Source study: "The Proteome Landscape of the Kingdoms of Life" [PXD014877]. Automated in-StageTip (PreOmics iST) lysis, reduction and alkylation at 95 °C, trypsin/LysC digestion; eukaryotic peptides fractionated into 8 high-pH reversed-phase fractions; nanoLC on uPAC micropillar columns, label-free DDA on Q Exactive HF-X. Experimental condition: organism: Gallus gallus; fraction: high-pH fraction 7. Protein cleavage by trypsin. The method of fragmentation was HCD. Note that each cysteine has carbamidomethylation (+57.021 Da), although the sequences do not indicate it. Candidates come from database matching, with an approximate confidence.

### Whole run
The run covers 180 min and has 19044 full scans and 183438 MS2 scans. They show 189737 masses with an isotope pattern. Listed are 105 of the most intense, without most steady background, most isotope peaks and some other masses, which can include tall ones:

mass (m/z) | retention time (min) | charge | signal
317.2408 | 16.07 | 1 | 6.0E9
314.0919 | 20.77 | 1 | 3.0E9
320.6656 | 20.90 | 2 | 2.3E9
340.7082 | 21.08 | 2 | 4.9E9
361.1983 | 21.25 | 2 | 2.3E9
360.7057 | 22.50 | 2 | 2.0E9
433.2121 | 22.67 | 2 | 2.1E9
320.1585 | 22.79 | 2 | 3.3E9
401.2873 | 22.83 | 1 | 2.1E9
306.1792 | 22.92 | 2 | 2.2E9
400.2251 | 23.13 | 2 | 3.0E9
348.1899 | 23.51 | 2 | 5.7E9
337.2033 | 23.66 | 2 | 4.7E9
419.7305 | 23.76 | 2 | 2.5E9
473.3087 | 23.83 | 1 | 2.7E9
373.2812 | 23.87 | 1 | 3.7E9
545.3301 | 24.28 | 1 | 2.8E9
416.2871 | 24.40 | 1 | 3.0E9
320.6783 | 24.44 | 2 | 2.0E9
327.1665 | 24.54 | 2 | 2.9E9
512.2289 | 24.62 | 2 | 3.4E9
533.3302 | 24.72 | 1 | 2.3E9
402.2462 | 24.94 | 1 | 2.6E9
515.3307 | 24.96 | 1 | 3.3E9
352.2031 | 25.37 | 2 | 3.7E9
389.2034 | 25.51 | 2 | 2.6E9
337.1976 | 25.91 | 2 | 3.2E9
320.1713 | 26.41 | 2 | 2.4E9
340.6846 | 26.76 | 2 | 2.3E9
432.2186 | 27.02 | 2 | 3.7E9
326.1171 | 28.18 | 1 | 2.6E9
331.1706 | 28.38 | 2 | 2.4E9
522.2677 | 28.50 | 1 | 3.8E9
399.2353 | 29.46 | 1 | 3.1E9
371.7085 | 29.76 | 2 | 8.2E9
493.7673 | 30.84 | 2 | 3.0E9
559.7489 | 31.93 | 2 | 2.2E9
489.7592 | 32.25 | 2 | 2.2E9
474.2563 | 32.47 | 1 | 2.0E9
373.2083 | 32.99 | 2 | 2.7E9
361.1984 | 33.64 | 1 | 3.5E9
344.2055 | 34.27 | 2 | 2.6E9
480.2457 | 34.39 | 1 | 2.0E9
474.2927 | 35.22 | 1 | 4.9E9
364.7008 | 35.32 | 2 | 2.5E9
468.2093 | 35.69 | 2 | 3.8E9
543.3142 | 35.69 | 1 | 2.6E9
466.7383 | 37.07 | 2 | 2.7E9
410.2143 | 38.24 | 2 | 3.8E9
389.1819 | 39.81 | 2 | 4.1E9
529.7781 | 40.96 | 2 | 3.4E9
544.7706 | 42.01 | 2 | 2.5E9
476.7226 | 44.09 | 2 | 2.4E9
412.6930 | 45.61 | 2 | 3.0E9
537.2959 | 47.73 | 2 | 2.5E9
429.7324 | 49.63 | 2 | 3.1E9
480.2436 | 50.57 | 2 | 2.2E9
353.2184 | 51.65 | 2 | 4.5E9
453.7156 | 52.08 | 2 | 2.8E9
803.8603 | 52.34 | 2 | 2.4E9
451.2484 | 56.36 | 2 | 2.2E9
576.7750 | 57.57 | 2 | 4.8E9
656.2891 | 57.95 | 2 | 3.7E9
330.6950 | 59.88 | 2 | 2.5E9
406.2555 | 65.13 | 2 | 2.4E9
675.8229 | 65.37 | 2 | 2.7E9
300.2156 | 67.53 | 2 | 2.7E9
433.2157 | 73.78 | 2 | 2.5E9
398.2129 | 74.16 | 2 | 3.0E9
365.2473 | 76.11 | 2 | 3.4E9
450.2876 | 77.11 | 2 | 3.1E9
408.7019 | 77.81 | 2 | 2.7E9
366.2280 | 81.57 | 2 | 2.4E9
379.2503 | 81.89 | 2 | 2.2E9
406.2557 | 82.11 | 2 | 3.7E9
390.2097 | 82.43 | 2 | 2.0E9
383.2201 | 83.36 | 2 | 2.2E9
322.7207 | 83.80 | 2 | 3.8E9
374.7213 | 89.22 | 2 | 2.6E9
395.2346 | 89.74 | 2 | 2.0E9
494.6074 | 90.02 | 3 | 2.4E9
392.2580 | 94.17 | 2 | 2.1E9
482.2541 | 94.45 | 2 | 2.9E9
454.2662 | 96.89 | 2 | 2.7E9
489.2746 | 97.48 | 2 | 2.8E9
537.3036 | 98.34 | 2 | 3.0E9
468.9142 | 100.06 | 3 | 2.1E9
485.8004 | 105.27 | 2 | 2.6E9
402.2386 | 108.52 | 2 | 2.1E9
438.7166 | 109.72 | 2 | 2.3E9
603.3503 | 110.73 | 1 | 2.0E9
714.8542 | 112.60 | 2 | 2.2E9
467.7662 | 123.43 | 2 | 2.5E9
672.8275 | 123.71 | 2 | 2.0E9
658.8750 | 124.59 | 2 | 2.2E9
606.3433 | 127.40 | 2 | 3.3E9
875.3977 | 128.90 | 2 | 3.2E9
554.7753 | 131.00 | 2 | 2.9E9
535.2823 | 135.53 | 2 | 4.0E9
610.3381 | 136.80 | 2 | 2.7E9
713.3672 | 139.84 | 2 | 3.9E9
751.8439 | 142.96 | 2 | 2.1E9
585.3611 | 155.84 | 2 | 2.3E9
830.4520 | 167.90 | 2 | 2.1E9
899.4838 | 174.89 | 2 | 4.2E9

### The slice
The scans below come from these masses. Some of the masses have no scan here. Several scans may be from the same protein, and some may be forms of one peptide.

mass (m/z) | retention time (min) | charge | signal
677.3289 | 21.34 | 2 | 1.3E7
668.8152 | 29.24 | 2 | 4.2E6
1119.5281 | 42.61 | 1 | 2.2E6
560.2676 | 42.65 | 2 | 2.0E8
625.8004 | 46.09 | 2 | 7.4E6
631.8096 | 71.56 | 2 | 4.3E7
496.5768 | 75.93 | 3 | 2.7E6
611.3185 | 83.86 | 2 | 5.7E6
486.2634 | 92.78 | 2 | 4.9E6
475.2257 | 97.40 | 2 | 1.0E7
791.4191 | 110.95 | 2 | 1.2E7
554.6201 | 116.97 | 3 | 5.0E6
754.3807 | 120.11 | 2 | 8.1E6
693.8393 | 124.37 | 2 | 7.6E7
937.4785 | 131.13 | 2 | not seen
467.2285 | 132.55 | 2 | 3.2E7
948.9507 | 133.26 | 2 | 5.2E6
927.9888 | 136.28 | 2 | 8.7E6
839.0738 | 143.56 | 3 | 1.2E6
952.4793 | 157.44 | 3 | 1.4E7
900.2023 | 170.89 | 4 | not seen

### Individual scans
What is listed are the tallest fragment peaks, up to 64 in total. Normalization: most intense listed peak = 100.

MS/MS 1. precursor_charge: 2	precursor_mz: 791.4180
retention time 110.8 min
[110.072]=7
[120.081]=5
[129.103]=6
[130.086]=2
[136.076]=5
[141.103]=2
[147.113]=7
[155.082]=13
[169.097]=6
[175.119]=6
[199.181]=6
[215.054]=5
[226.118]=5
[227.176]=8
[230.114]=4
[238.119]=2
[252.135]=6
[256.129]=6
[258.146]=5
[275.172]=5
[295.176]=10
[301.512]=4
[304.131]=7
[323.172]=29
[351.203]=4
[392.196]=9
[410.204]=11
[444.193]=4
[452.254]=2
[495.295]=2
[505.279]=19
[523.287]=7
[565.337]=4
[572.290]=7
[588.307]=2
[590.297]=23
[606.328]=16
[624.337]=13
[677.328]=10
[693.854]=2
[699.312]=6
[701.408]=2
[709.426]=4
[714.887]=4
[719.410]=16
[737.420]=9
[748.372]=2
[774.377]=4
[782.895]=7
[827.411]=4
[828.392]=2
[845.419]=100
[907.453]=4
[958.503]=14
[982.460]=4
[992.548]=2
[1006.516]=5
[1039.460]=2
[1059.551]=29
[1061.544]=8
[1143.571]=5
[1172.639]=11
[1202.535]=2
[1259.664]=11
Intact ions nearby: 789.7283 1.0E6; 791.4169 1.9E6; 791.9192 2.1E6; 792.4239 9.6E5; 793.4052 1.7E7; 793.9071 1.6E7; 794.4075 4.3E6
First choice: PGPASITIPASPSMQK, secure
Peak annotations: y1 147.113; y2 275.172; y5 590.297; y6 677.328; y7 748.372; y8 845.419; y9 958.503; y10 1059.551; y11 1172.639; y12 1259.664; b2 155.082; b3 252.135; b4 323.172; b5 410.204; b6 523.287; b7 624.337; b8 737.420; b11 992.548; y1-18 129.103; y1-17 130.086; y2-17 258.146; y5-18 572.290; y8-18 827.411; y8-17 828.392; b5-18 392.196; b6-18 505.279; b7-18 606.328; b8-18 719.410; a4 295.176; a6 495.295; a8 709.426; internal-PA-28 141.103; internal-PA 169.097; internal-GPA 226.118; internal-PAS-18 238.119; internal-PAS 256.129; internal-PSMQ 444.193

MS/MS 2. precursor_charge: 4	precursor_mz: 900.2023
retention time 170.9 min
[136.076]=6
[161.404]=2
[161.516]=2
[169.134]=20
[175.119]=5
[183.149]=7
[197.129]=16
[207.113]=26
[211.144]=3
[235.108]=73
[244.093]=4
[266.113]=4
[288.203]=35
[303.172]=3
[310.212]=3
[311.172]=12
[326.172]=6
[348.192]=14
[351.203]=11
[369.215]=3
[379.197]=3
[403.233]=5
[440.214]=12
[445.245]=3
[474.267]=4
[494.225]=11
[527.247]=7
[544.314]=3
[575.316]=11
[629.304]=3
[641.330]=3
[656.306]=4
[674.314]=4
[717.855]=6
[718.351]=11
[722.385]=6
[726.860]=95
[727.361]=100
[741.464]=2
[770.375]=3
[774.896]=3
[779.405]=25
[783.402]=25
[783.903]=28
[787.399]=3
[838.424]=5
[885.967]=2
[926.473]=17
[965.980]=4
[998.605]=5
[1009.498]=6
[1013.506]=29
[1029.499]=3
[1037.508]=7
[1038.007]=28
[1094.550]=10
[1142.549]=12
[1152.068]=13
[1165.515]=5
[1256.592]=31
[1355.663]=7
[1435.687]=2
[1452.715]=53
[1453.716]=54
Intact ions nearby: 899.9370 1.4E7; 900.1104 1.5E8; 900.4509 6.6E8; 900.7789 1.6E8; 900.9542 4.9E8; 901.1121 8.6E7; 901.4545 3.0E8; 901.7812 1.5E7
First choice: no peptide assigned

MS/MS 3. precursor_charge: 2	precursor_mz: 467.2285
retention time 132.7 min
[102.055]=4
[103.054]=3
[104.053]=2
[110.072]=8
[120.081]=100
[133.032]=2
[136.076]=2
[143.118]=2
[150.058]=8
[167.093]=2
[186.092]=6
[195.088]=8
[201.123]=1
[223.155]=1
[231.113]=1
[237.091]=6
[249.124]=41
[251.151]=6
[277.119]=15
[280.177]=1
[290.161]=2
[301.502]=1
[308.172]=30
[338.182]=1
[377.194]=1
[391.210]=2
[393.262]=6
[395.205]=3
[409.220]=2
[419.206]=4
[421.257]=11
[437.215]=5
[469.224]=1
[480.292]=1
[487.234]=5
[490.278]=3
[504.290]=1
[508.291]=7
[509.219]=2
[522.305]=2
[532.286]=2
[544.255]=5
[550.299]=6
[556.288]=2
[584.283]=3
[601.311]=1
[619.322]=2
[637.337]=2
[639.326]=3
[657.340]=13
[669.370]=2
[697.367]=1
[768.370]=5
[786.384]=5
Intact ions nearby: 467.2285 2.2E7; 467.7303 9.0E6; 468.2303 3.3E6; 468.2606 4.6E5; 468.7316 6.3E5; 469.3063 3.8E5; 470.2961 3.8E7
First choice: FELGHLSM, secure
Peak annotations: y1 150.058; y2 237.091; y4 487.234; y5 544.255; y6 657.340; y7 786.384; b2 277.119; b5 584.283; b6 697.367; y4-18 469.224; y6-18 639.326; y7-18 768.370; a2 249.124; a5 556.288; a6 669.370; internal-GH-28 167.093; internal-GH 195.088; internal-LS 201.123; internal-HL-28 223.155; internal-HL 251.151; internal-LGH 308.172; internal-HLS 338.182; internal-GHLS 395.205; internal-LGHL 421.257; internal-ELGH 437.215; immonium E 102.055; immonium M 104.053; immonium H 110.072; immonium F 120.081

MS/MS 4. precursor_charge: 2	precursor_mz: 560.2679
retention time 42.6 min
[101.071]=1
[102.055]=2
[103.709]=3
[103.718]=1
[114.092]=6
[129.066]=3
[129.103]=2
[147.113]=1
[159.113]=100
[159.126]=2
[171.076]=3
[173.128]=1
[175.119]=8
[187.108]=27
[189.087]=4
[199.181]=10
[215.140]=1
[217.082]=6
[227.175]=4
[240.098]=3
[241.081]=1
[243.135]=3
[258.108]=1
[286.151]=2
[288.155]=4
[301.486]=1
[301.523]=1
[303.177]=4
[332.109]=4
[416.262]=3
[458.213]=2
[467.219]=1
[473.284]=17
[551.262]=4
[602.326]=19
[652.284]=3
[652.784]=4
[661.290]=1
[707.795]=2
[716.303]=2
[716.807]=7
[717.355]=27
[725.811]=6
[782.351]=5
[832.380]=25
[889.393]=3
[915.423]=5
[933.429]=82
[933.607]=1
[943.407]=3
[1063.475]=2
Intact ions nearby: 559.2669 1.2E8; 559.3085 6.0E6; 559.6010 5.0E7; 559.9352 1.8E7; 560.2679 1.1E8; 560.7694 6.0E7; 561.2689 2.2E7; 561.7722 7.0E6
First choice: SVTDDEGLQR, secure
Peak annotations: y1 175.119; y2 303.177; y3 416.262; y4 473.284; y5 602.326; y6 717.355; y7 832.380; y8 933.429; y8(2+) 467.219; b2 187.108; b3 288.155; y2-17 286.151; y8-18 915.423; y8-18(2+) 458.213; a2 159.113; parent-18(2+) 551.262; internal-TD-28 189.087; internal-TD 217.082; internal-TDD 332.109; immonium Q 101.071; immonium E 102.055

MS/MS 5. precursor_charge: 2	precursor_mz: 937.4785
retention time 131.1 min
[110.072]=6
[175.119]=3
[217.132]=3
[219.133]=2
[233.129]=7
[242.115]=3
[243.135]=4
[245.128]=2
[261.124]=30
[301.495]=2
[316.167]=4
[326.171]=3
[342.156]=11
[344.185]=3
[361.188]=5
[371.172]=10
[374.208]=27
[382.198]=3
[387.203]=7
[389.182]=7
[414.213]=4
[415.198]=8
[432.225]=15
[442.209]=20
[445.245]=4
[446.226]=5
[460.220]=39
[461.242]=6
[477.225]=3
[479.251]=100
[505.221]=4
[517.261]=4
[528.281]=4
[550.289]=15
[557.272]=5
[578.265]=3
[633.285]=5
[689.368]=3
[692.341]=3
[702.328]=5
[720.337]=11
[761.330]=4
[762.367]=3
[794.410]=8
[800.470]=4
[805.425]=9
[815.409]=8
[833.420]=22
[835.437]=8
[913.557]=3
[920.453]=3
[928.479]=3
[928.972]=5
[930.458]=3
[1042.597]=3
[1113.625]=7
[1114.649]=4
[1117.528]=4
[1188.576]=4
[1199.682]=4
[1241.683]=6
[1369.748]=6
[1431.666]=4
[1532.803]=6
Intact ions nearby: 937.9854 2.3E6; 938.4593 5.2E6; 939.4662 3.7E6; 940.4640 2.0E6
First choice: FGHYQQAELALQEAIR, secure
Peak annotations: y1 175.119; y7 800.470; y8 913.557; y9 1042.597; y10 1113.625; y11 1241.683; y12 1369.748; y13 1532.803; y14(2+) 835.437; b3 342.156; b4 505.221; b5 633.285; b6 761.330; a4 477.225; parent-18(2+) 928.479; parent-17(2+) 928.972; immonium H 110.072

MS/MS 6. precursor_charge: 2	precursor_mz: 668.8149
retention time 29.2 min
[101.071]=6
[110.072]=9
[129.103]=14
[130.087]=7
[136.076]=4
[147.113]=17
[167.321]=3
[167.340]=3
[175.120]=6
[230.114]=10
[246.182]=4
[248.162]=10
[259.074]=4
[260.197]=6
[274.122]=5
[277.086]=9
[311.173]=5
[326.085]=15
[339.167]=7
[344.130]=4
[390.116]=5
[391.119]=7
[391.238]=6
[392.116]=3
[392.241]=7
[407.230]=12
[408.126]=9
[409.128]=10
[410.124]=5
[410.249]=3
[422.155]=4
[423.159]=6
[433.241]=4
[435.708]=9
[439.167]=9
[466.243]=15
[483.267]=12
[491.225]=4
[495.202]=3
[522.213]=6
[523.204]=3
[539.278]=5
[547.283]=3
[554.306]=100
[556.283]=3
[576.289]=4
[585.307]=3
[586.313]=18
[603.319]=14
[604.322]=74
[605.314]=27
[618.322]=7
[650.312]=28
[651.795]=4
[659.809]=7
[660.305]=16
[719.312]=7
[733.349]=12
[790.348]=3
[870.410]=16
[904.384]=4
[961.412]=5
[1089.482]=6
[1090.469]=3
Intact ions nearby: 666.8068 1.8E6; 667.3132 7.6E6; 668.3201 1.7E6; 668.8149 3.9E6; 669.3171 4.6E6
First choice: [-17.0265]-QNLQHDANGQTK, secure
Peak annotations: y1 147.113; y2 248.162; y4 433.241; y5 547.283; y6 618.322; y7 733.349; y8 870.410; y8(2+) 435.708; y10(2+) 556.283; b3 339.167; b6 719.312; b7 790.348; b8 904.384; b9 961.412; b10 1089.482; y1-18 129.103; y1-17 130.087; y9-17(2+) 491.225; a3 311.173; parent-18(2+) 659.809; parent-17(2+) 660.305; immonium Q 101.071; immonium H 110.072

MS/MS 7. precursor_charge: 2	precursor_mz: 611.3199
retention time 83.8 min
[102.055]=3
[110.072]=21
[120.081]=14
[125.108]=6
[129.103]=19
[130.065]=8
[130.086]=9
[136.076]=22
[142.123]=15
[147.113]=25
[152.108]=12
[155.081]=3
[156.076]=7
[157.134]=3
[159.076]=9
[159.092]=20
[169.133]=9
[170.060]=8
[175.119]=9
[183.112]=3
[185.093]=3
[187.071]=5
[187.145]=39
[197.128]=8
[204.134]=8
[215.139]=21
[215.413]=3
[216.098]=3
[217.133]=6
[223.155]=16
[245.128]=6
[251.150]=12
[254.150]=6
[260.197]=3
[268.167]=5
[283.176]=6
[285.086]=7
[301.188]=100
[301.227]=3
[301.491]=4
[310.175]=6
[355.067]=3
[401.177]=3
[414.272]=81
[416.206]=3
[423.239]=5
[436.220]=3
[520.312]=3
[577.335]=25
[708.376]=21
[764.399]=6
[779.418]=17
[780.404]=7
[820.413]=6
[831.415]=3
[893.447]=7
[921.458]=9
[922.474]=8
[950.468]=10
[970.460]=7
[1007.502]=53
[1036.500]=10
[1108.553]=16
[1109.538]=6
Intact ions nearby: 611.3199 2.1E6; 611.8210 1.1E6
First choice: LTGGNAMYPGLK, secure
Peak annotations: y1 147.113; y2 260.197; y4 414.272; y5 577.335; y6 708.376; y7 779.418; y8 893.447; y9 950.468; y10 1007.502; y11 1108.553; b2 215.139; y1-18 129.103; y1-17 130.086; b2-18 197.128; b3-18 254.150; a2 187.145; internal-PG 155.081; internal-TG 159.076; internal-TGG 216.098; internal-PGL 268.167; immonium Y 136.076

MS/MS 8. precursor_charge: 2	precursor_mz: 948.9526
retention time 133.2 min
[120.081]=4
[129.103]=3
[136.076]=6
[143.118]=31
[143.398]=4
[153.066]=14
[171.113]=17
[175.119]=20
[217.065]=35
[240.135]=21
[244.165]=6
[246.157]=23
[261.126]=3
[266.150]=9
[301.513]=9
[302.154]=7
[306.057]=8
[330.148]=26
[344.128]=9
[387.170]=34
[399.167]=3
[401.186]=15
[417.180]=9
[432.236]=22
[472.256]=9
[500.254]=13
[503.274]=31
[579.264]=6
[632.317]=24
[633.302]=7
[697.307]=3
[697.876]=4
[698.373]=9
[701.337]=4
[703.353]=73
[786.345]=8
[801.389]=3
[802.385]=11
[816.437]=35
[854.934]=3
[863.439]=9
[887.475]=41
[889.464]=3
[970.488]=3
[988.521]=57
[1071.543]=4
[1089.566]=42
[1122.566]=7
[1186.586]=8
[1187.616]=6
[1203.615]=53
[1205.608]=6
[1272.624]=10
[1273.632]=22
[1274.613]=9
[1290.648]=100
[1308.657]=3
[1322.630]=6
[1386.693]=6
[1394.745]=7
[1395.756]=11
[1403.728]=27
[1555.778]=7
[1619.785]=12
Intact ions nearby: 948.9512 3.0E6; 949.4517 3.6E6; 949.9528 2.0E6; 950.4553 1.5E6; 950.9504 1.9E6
First choice: SVCM[+15.9949]ISNTTAIAEAWAR, secure
Peak annotations: y1 175.119; y2 246.157; y3 432.236; y4 503.274; y5 632.317; y6 703.353; y7 816.437; y8 887.475; y9 988.521; y10 1089.566; y11 1203.615; y12 1290.648; y13 1403.728; y11-17 1186.586; y12-18 1272.624; y13-17 1386.693; internal-M[+15.9949]I 261.126; internal-EAW 387.170

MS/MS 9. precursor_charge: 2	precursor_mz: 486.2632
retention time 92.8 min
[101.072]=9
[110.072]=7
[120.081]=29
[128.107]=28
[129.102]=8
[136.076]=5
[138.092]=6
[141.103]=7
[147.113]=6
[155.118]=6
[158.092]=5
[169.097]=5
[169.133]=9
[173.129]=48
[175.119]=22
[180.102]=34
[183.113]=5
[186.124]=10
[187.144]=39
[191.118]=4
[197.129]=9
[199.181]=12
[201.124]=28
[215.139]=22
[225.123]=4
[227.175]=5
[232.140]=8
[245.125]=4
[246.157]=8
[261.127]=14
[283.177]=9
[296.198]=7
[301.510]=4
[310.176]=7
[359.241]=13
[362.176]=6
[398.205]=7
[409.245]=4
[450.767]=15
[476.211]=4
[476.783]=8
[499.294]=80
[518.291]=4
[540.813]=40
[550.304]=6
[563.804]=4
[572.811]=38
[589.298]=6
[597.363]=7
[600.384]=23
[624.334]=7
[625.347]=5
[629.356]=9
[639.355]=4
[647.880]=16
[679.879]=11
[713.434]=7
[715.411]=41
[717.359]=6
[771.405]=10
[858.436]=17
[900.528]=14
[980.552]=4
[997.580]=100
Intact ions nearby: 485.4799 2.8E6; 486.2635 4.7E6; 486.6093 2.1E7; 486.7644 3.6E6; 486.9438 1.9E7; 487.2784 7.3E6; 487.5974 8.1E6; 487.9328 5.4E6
First choice: LSFSQVYK, probable
Peak annotations: y1 147.113; y2 310.176; y3 409.245; y5 624.334; y6 771.405; y7 858.436; b2 201.124; y1-18 129.102; b2-18 183.113; a2 173.129; immonium Q 101.072; immonium F 120.081; immonium Y 136.076

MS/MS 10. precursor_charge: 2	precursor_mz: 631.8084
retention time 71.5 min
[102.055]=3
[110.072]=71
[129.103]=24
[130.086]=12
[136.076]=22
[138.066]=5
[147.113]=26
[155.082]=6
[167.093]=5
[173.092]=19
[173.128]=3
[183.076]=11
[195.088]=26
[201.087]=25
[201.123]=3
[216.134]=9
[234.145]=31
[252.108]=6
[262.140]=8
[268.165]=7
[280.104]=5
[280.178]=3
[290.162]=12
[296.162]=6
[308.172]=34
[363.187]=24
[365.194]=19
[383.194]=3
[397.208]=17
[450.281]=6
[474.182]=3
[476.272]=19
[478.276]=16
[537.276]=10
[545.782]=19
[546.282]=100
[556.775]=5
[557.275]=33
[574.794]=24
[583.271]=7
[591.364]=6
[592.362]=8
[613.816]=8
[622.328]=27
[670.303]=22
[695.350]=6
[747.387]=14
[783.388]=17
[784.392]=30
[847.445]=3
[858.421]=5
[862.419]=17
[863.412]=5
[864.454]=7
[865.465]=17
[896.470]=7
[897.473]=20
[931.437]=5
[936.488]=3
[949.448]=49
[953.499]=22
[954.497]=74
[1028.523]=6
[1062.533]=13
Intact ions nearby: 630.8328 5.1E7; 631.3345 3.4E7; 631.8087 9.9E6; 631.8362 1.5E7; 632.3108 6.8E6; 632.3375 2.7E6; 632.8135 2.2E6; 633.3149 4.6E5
First choice: EALSDDGVITDK, secure
Peak annotations: y1 147.113; y2 262.140; y3 363.187; y4 476.272; y7 747.387; y8 862.419; y9 949.448; y10 1062.533; b2 201.087; y1-18 129.103; y1-17 130.086; y6-17(2+) 308.172; y7-18(2+) 365.194; y9-18 931.437; b2-18 183.076; b3-18 296.162; b4-18 383.194; a1 102.055; a2 173.092

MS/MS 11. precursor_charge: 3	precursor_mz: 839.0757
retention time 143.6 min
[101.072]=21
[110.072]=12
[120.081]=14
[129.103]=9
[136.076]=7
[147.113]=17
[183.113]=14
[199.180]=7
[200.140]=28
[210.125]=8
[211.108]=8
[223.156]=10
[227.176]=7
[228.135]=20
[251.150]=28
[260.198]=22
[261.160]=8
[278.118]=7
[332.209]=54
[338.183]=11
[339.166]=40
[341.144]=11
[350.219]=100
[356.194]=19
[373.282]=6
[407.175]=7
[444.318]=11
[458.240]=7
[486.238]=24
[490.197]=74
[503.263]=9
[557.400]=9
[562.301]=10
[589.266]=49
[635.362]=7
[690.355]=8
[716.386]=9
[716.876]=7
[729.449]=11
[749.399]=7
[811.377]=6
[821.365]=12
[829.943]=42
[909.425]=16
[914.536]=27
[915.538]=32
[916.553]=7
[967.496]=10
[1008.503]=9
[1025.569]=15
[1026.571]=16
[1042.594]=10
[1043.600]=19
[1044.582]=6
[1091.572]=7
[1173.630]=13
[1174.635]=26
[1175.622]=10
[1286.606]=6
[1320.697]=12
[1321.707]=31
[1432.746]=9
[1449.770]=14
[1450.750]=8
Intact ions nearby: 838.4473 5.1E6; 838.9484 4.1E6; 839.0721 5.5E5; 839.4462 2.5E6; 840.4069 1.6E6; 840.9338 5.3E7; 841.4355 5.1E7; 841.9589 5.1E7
First choice: SQGCVDHPIVLTEAVCNPLYSR, uncertain / CRPCEPVCQGPCVADVIGSLIK, outside chance
Another sequence also explains some of the peaks.
Peak annotations (top candidate): y5 635.362; y6 749.399; y7 909.425; y8 1008.503; immonium Q 101.072; immonium H 110.072; immonium Y 136.076

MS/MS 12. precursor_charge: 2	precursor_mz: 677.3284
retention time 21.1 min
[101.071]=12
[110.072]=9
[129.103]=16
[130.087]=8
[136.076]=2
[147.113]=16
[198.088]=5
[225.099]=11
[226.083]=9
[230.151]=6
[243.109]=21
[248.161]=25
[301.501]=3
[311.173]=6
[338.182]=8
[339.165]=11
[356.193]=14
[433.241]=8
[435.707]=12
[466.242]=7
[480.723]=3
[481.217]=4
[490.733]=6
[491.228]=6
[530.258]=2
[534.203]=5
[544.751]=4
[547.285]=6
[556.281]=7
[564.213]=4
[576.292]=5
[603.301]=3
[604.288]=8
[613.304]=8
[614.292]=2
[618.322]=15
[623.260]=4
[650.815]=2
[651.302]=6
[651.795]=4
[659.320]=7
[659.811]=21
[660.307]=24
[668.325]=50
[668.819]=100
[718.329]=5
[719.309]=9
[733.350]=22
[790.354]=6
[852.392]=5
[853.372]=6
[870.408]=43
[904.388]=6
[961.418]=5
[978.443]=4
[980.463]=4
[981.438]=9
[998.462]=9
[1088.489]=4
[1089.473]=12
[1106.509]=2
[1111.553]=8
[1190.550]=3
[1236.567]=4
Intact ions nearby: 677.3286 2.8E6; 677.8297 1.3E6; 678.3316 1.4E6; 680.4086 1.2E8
Relative to scan 6, this peptide measures about 17.03 Da heavier. The peaks in common include that scan's y2, y4, y5, y6, y7, y8, y8(2+) and y10(2+). Shifted by that mass: that scan's b3 to 356.193, b9 to 978.443, b10 to 1106.509.
First choice: QNLQHDANGQTK, secure
Peak annotations: y1 147.113; y2 248.161; y4 433.241; y5 547.285; y6 618.322; y7 733.350; y8 870.408; y8(2+) 435.707; y9 998.462; y10 1111.553; y10(2+) 556.281; y11(2+) 613.304; b2 243.109; b3 356.193; b9 978.443; b10 1106.509; y1-18 129.103; y1-17 130.087; y2-18 230.151; y5-17 530.258; y8-18 852.392; y9-18 980.463; y9-17 981.438; y9-18(2+) 490.733; y9-17(2+) 491.228; b2-18 225.099; b2-17 226.083; b3-18 338.182; b3-17 339.165; b4-18 466.242; b5-18 603.301; b6-18 718.329; b6-17 719.309; b7-17 790.354; b8-17 904.388; b9-17 961.418; b9-18(2+) 480.723; b10-18 1088.489; b10-17 1089.473; b10-18(2+) 544.751; a1 101.071; parent-18(2+) 668.325; parent-17(2+) 668.819; immonium H 110.072

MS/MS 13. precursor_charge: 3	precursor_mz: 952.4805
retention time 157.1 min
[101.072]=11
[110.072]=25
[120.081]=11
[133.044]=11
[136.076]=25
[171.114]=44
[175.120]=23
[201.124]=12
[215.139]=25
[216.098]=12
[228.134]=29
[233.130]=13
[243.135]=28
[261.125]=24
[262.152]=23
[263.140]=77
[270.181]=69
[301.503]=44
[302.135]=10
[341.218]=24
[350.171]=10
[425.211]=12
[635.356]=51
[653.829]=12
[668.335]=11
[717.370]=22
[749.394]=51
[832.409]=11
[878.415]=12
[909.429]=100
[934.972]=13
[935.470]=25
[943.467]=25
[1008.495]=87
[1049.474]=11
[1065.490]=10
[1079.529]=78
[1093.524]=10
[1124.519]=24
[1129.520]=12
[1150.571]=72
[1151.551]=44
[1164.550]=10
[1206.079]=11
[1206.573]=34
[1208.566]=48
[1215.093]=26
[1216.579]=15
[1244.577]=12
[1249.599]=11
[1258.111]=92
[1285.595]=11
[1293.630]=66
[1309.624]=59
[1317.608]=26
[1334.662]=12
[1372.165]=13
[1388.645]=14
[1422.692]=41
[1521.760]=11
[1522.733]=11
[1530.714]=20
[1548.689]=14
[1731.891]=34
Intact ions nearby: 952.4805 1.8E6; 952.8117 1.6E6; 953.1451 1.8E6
First choice: LGVASQGCVDHPIVLTEAVCNPLYSR, secure
Peak annotations: y1 175.120; y2 262.152; y3 425.211; y5 635.356; y6 749.394; y7 909.429; y8 1008.495; y9 1079.529; y10 1208.566; y11 1309.624; y12 1422.692; y13 1521.760; y15 1731.891; y20(2+) 1150.571; y22(2+) 1258.111; y23(2+) 1293.630; b2 171.114; b3 270.181; b4 341.218; b11 1124.519; b13 1334.662; b14(2+) 717.370; y21-17(2+) 1206.079; y22-17(2+) 1249.599; b13-17 1317.608; internal-LT 215.139; internal-SQ 216.098; internal-GVA 228.134; internal-TEA 302.135; immonium Q 101.072; immonium H 110.072; immonium C(cam) 133.044; immonium Y 136.076

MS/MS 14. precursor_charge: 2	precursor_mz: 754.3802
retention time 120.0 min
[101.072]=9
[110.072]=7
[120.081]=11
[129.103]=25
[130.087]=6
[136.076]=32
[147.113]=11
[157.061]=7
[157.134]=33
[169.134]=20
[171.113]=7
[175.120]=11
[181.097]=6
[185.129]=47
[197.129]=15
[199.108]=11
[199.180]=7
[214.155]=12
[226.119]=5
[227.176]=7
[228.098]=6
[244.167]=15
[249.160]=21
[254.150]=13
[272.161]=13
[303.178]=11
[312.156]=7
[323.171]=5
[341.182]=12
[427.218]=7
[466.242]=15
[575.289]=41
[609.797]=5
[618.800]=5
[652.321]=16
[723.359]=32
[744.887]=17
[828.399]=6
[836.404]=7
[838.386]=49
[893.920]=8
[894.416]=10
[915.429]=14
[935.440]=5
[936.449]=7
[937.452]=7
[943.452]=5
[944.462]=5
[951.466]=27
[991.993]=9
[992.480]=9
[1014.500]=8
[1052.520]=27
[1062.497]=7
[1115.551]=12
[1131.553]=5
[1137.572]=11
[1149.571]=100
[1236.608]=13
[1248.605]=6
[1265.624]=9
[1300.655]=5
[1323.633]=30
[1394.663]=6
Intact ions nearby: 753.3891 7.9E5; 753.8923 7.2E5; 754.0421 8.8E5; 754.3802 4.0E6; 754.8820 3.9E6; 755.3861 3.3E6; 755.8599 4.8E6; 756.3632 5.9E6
First choice: LASSPTLDAWYGAR, secure
Peak annotations: y1 175.120; y3 303.178; y4 466.242; y5 652.321; y6 723.359; y7 838.386; y8 951.466; y9 1052.520; y10 1149.571; y10(2+) 575.289; y11 1236.608; y11(2+) 618.800; y12 1323.633; y13 1394.663; b2 185.129; b3 272.161; y10-18 1131.553; y11-18(2+) 609.797; b3-18 254.150; b4-18 341.182; a2 157.134; a3 244.167; internal-PT-28 171.113; internal-PT-18 181.097; internal-PT 199.108; internal-PTLD 427.218; immonium Y 136.076

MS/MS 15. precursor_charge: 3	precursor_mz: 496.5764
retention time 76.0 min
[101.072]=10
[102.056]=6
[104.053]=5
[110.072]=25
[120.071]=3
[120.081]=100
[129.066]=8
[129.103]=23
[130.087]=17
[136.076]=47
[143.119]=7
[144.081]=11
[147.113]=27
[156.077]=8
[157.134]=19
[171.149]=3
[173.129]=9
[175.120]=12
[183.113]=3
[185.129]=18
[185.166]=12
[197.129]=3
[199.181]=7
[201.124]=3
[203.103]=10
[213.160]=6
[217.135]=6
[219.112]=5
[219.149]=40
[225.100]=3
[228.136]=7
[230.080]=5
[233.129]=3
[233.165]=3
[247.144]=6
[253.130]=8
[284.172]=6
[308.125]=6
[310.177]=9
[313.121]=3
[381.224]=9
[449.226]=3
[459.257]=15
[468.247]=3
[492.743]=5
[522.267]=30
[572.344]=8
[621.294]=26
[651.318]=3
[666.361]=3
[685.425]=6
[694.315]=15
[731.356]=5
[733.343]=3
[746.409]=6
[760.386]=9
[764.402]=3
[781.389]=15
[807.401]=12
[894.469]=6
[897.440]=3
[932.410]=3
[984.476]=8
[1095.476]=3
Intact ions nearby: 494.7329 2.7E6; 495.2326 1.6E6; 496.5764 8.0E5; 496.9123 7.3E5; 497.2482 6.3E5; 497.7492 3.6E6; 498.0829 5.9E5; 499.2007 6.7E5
First choice: FVGAESHYSSLYK, secure
Peak annotations: y1 147.113; y2 310.177; y6 760.386; y7 897.440; y7(2+) 449.226; y8 984.476; y8(2+) 492.743; y11(2+) 621.294; b2 247.144; y1-18 129.103; y1-17 130.087; a2 219.149; internal-GA-28 101.072; internal-GA 129.066; internal-SL-28 173.129; internal-SL-18 183.113; internal-SL 201.124; internal-SH 225.100; internal-VGA 228.136; immonium E 102.056; immonium H 110.072; immonium F 120.081; immonium Y 136.076

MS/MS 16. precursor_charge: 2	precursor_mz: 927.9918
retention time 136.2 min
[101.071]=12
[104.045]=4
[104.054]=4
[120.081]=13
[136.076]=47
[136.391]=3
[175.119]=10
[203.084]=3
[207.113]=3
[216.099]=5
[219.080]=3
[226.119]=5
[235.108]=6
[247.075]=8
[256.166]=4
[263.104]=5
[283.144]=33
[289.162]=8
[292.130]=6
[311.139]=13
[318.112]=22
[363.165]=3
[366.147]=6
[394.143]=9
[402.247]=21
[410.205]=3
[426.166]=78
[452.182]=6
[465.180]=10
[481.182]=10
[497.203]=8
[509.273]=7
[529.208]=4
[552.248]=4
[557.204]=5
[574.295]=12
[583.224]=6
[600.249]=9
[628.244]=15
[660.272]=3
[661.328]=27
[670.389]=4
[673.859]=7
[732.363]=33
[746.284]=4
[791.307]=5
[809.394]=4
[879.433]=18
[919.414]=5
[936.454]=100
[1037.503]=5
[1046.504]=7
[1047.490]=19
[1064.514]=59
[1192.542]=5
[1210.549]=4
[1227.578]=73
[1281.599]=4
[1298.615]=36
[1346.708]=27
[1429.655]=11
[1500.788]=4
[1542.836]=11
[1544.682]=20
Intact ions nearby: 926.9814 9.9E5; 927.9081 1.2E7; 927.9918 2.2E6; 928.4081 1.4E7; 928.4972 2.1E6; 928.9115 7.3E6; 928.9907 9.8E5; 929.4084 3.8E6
First choice: SPQPVPLVIDNGSFQTR, probable
Peak annotations: y1 175.119; y7 809.394; y9 1037.503; y12 1346.708; y12(2+) 673.859; y14 1542.836; b4 410.205; b5 509.273; immonium Q 101.071; immonium F 120.081

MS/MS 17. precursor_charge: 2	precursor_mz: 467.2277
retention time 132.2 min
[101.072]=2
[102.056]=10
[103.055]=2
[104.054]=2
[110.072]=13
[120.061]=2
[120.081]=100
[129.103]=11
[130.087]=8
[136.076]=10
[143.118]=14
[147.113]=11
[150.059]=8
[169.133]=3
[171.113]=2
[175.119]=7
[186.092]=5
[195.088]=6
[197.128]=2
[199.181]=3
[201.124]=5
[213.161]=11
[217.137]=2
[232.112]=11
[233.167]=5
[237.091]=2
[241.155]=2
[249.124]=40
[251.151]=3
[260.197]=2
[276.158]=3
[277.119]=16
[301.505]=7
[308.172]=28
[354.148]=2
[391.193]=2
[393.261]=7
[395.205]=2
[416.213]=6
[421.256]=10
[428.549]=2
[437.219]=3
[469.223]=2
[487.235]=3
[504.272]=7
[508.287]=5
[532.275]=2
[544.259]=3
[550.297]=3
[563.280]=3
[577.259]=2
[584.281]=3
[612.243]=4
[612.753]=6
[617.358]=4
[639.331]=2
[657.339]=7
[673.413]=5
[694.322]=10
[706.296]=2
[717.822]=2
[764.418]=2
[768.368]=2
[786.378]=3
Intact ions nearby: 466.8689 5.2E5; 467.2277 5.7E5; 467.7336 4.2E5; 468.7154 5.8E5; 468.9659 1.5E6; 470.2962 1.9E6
Same precursor as scan 3. Shared peaks include that scan's b2, b5, y1, y2, y4, y5, y6 and y7.
First choice: FELGHLSM, probable
Peak annotations: y1 150.059; y2 237.091; y4 487.235; y5 544.259; y6 657.339; y7 786.378; b2 277.119; b5 584.281; y4-18 469.223; y6-18 639.331; y7-18 768.368; a2 249.124; internal-LG-28 143.118; internal-LG 171.113; internal-GH 195.088; internal-LS 201.124; internal-HL 251.151; internal-LGH 308.172; internal-GHLS 395.205; internal-LGHL 421.256; internal-ELGH 437.219; immonium E 102.056; immonium M 104.054; immonium H 110.072; immonium F 120.081

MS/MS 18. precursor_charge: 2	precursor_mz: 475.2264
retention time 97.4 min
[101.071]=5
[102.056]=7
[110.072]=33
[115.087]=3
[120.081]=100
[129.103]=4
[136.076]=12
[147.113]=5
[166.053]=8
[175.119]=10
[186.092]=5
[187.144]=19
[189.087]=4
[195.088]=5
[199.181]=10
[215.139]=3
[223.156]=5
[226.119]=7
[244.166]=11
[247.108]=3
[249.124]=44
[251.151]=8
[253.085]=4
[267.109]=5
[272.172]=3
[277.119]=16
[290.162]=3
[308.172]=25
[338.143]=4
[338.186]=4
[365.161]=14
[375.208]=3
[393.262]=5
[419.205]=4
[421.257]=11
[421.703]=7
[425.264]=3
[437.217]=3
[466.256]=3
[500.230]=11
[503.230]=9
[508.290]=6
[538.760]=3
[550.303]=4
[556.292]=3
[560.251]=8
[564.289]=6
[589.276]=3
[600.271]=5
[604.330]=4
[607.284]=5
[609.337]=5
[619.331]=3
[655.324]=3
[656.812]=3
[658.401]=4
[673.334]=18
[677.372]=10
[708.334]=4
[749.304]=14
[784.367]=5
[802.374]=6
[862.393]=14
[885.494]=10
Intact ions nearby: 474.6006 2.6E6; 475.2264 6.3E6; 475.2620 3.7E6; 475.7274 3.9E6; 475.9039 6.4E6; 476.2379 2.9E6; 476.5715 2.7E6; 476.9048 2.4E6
Relative to scan 3, this peptide measures about 16.00 Da heavier. The peaks in common include that scan's b2. Moved by the same mass: scan 3's y1 to 166.053, y2 to 253.085, y4 to 503.230, y5 to 560.251, y6 to 673.334.
First choice: FELGHLSM[+15.9949], secure
Peak annotations: y1 166.053; y2 253.085; y4 503.230; y5 560.251; y6 673.334; y7 802.374; b2 277.119; y2-64 189.087; y6-64 609.337; y6-18 655.324; y7-18 784.367; a2 249.124; internal-GH 195.088; internal-HL-28 223.156; internal-HL 251.151; internal-LGH 308.172; internal-LGHL 421.257; internal-ELGH 437.217; immonium E 102.056; immonium H 110.072; immonium F 120.081

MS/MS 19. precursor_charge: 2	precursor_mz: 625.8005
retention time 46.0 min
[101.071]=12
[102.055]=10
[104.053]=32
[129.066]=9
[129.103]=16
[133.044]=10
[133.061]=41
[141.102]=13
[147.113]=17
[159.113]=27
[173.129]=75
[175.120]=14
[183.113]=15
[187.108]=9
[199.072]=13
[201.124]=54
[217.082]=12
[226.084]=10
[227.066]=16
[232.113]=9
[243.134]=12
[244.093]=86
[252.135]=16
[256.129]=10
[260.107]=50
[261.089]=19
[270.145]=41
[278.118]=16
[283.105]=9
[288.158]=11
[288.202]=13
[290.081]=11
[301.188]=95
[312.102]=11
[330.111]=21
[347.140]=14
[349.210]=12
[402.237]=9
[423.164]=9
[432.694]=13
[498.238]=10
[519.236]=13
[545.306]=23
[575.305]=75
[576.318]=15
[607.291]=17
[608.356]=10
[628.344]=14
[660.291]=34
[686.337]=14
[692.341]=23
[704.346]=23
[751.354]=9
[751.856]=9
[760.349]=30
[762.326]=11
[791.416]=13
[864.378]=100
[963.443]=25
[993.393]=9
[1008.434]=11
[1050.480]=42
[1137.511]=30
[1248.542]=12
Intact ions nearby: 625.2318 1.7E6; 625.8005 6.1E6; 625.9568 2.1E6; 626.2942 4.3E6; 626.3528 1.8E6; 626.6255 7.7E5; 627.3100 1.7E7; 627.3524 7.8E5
First choice: LSSVCEPETTK, secure
Peak annotations: y1 147.113; y3 349.210; y5 575.305; y6 704.346; y7 864.378; y7(2+) 432.694; y8 963.443; y9 1050.480; y10 1137.511; b2 201.124; b3 288.158; y1-18 129.103; y6-18 686.337; b2-18 183.113; b3-18 270.145; a2 173.129; internal-SVC 347.140; immonium E 102.055; immonium C(cam) 133.044

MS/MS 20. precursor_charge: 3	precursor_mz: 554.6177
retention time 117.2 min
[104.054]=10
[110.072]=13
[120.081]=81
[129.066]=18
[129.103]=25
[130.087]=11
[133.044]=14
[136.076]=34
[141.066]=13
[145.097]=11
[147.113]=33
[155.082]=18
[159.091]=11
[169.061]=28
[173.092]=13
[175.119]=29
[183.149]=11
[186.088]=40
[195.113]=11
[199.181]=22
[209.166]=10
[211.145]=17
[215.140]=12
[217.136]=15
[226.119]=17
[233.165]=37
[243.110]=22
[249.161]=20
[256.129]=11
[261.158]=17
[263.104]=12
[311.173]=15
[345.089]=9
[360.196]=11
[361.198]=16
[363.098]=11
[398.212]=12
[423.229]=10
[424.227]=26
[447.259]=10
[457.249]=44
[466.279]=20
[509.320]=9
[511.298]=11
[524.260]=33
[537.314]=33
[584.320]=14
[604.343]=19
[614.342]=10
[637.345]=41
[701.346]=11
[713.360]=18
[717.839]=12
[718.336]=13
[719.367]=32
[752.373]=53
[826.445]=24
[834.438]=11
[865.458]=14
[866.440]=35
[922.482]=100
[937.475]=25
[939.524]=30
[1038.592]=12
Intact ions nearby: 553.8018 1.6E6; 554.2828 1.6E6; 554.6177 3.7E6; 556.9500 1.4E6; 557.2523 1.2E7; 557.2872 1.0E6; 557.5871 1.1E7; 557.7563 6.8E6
First choice: IFDSCVLLEHSVNK isolated at M+1, secure
Peak annotations: y1 147.113; y4 447.259; y5 584.320; y6 713.360; y7 826.445; y8 939.524; y9 1038.592; b2 261.158; y1-18 129.103; y1-17 130.087; y8-17 922.482; y9-17(2+) 511.298; a2 233.165; internal-DSC-18 345.089; internal-DSC 363.098; immonium H 110.072; immonium F 120.081; immonium C(cam) 133.044

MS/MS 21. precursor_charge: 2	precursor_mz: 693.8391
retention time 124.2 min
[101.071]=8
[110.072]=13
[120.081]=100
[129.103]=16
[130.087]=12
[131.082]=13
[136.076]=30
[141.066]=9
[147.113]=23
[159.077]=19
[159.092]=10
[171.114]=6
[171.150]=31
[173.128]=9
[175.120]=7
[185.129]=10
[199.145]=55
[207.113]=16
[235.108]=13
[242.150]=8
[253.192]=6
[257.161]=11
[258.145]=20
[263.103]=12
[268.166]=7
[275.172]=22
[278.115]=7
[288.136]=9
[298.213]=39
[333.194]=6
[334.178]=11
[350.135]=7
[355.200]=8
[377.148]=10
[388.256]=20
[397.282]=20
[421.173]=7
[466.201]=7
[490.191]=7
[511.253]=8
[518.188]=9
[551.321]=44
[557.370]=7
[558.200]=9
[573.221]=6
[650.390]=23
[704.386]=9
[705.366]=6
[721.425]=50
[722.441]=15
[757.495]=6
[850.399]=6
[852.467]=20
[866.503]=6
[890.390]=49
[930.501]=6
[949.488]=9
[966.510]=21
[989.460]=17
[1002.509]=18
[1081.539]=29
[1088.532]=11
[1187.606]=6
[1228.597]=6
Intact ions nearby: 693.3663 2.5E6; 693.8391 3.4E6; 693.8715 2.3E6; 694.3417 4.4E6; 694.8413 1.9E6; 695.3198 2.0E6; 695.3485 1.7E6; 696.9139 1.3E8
First choice: ASFDNMAVYLQK, secure
Peak annotations: y1 147.113; y2 275.172; y3 388.256; y4 551.321; y5 650.390; y6 721.425; y7 852.467; y8 966.510; y9 1081.539; y10 1228.597; b2 159.077; b4 421.173; y1-18 129.103; y1-17 130.087; y2-18 257.161; y2-17 258.145; y8-17 949.488; b2-18 141.066; b3-18 288.136; b5-17 518.188; a2 131.082; internal-AV 171.114; internal-SF-28 207.113; internal-SF 235.108; internal-LQ 242.150; internal-FD 263.103; internal-AVY 334.178; internal-SFD 350.135; internal-FDN 377.148; immonium Q 101.071; immonium F 120.081; immonium Y 136.076

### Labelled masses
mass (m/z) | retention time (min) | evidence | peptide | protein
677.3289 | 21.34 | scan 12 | QNLQHDANGQTK | WDR4
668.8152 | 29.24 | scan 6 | [-17.0265]-QNLQHDANGQTK | WDR4
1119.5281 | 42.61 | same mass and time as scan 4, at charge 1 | SVTDDEGLQR | WDR4
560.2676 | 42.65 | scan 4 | SVTDDEGLQR | WDR4
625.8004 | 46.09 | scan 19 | LSSVCEPETTK | WDR4
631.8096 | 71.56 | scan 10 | EALSDDGVITDK | PBK
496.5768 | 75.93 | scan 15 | FVGAESHYSSLYK | WDR4
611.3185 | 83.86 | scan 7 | LTGGNAMYPGLK | ACTR5
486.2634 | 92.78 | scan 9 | LSFSQVYK | ANAPC5
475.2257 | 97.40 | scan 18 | FELGHLSM[+15.9949] | WDR4
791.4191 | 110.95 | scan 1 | PGPASITIPASPSMQK | PBK
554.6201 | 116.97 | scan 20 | IFDSCVLLEHSVNK isolated at M+1 | ANAPC5
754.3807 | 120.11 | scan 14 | LASSPTLDAWYGAR | ACTR5
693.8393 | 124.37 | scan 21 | ASFDNMAVYLQK | WDR4
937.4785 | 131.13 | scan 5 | FGHYQQAELALQEAIR | ANAPC5
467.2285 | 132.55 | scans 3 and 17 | FELGHLSM | WDR4
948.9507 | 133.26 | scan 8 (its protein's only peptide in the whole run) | SVCM[+15.9949]ISNTTAIAEAWAR | tba-6 (rests on one peptide)
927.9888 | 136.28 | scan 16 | SPQPVPLVIDNGSFQTR | ACTR5
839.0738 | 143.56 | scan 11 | SQGCVDHPIVLTEAVCNPLYSR (uncertain) | ACTR5, if the peptide is right
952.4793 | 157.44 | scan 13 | LGVASQGCVDHPIVLTEAVCNPLYSR | ACTR5
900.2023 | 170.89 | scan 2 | unknown | -

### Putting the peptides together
- Scans 1 and 10: 2 peptides of PDZ binding kinase (PBK, F1NGQ3). These scans cover residues 16-31 and 210-221 of its 322 residues.
- Scans 3, 4, 6, 12, 15, 17, 18, 19 and 21: 6 peptides of WD repeat domain 4 (WDR4, A0A8V0YH35). These scans cover residues 150-157, 239-249, 336-345, 360-384 and 397-408 of its 417 residues.
- Scans 5, 9 and 20: 3 peptides of Anaphase-promoting complex subunit 5 (ANAPC5, Q5ZKK3). These scans cover residues 145-152, 314-329 and 354-367 of its 756 residues.
- Scans 7, 13, 14 and 16: 4 peptides of Actin-related protein 5 (ACTR5, Q5ZJA4). These scans cover residues 28-44, 122-147, 497-508 and 529-542 of its 611 residues. Scan 11 may belong here too.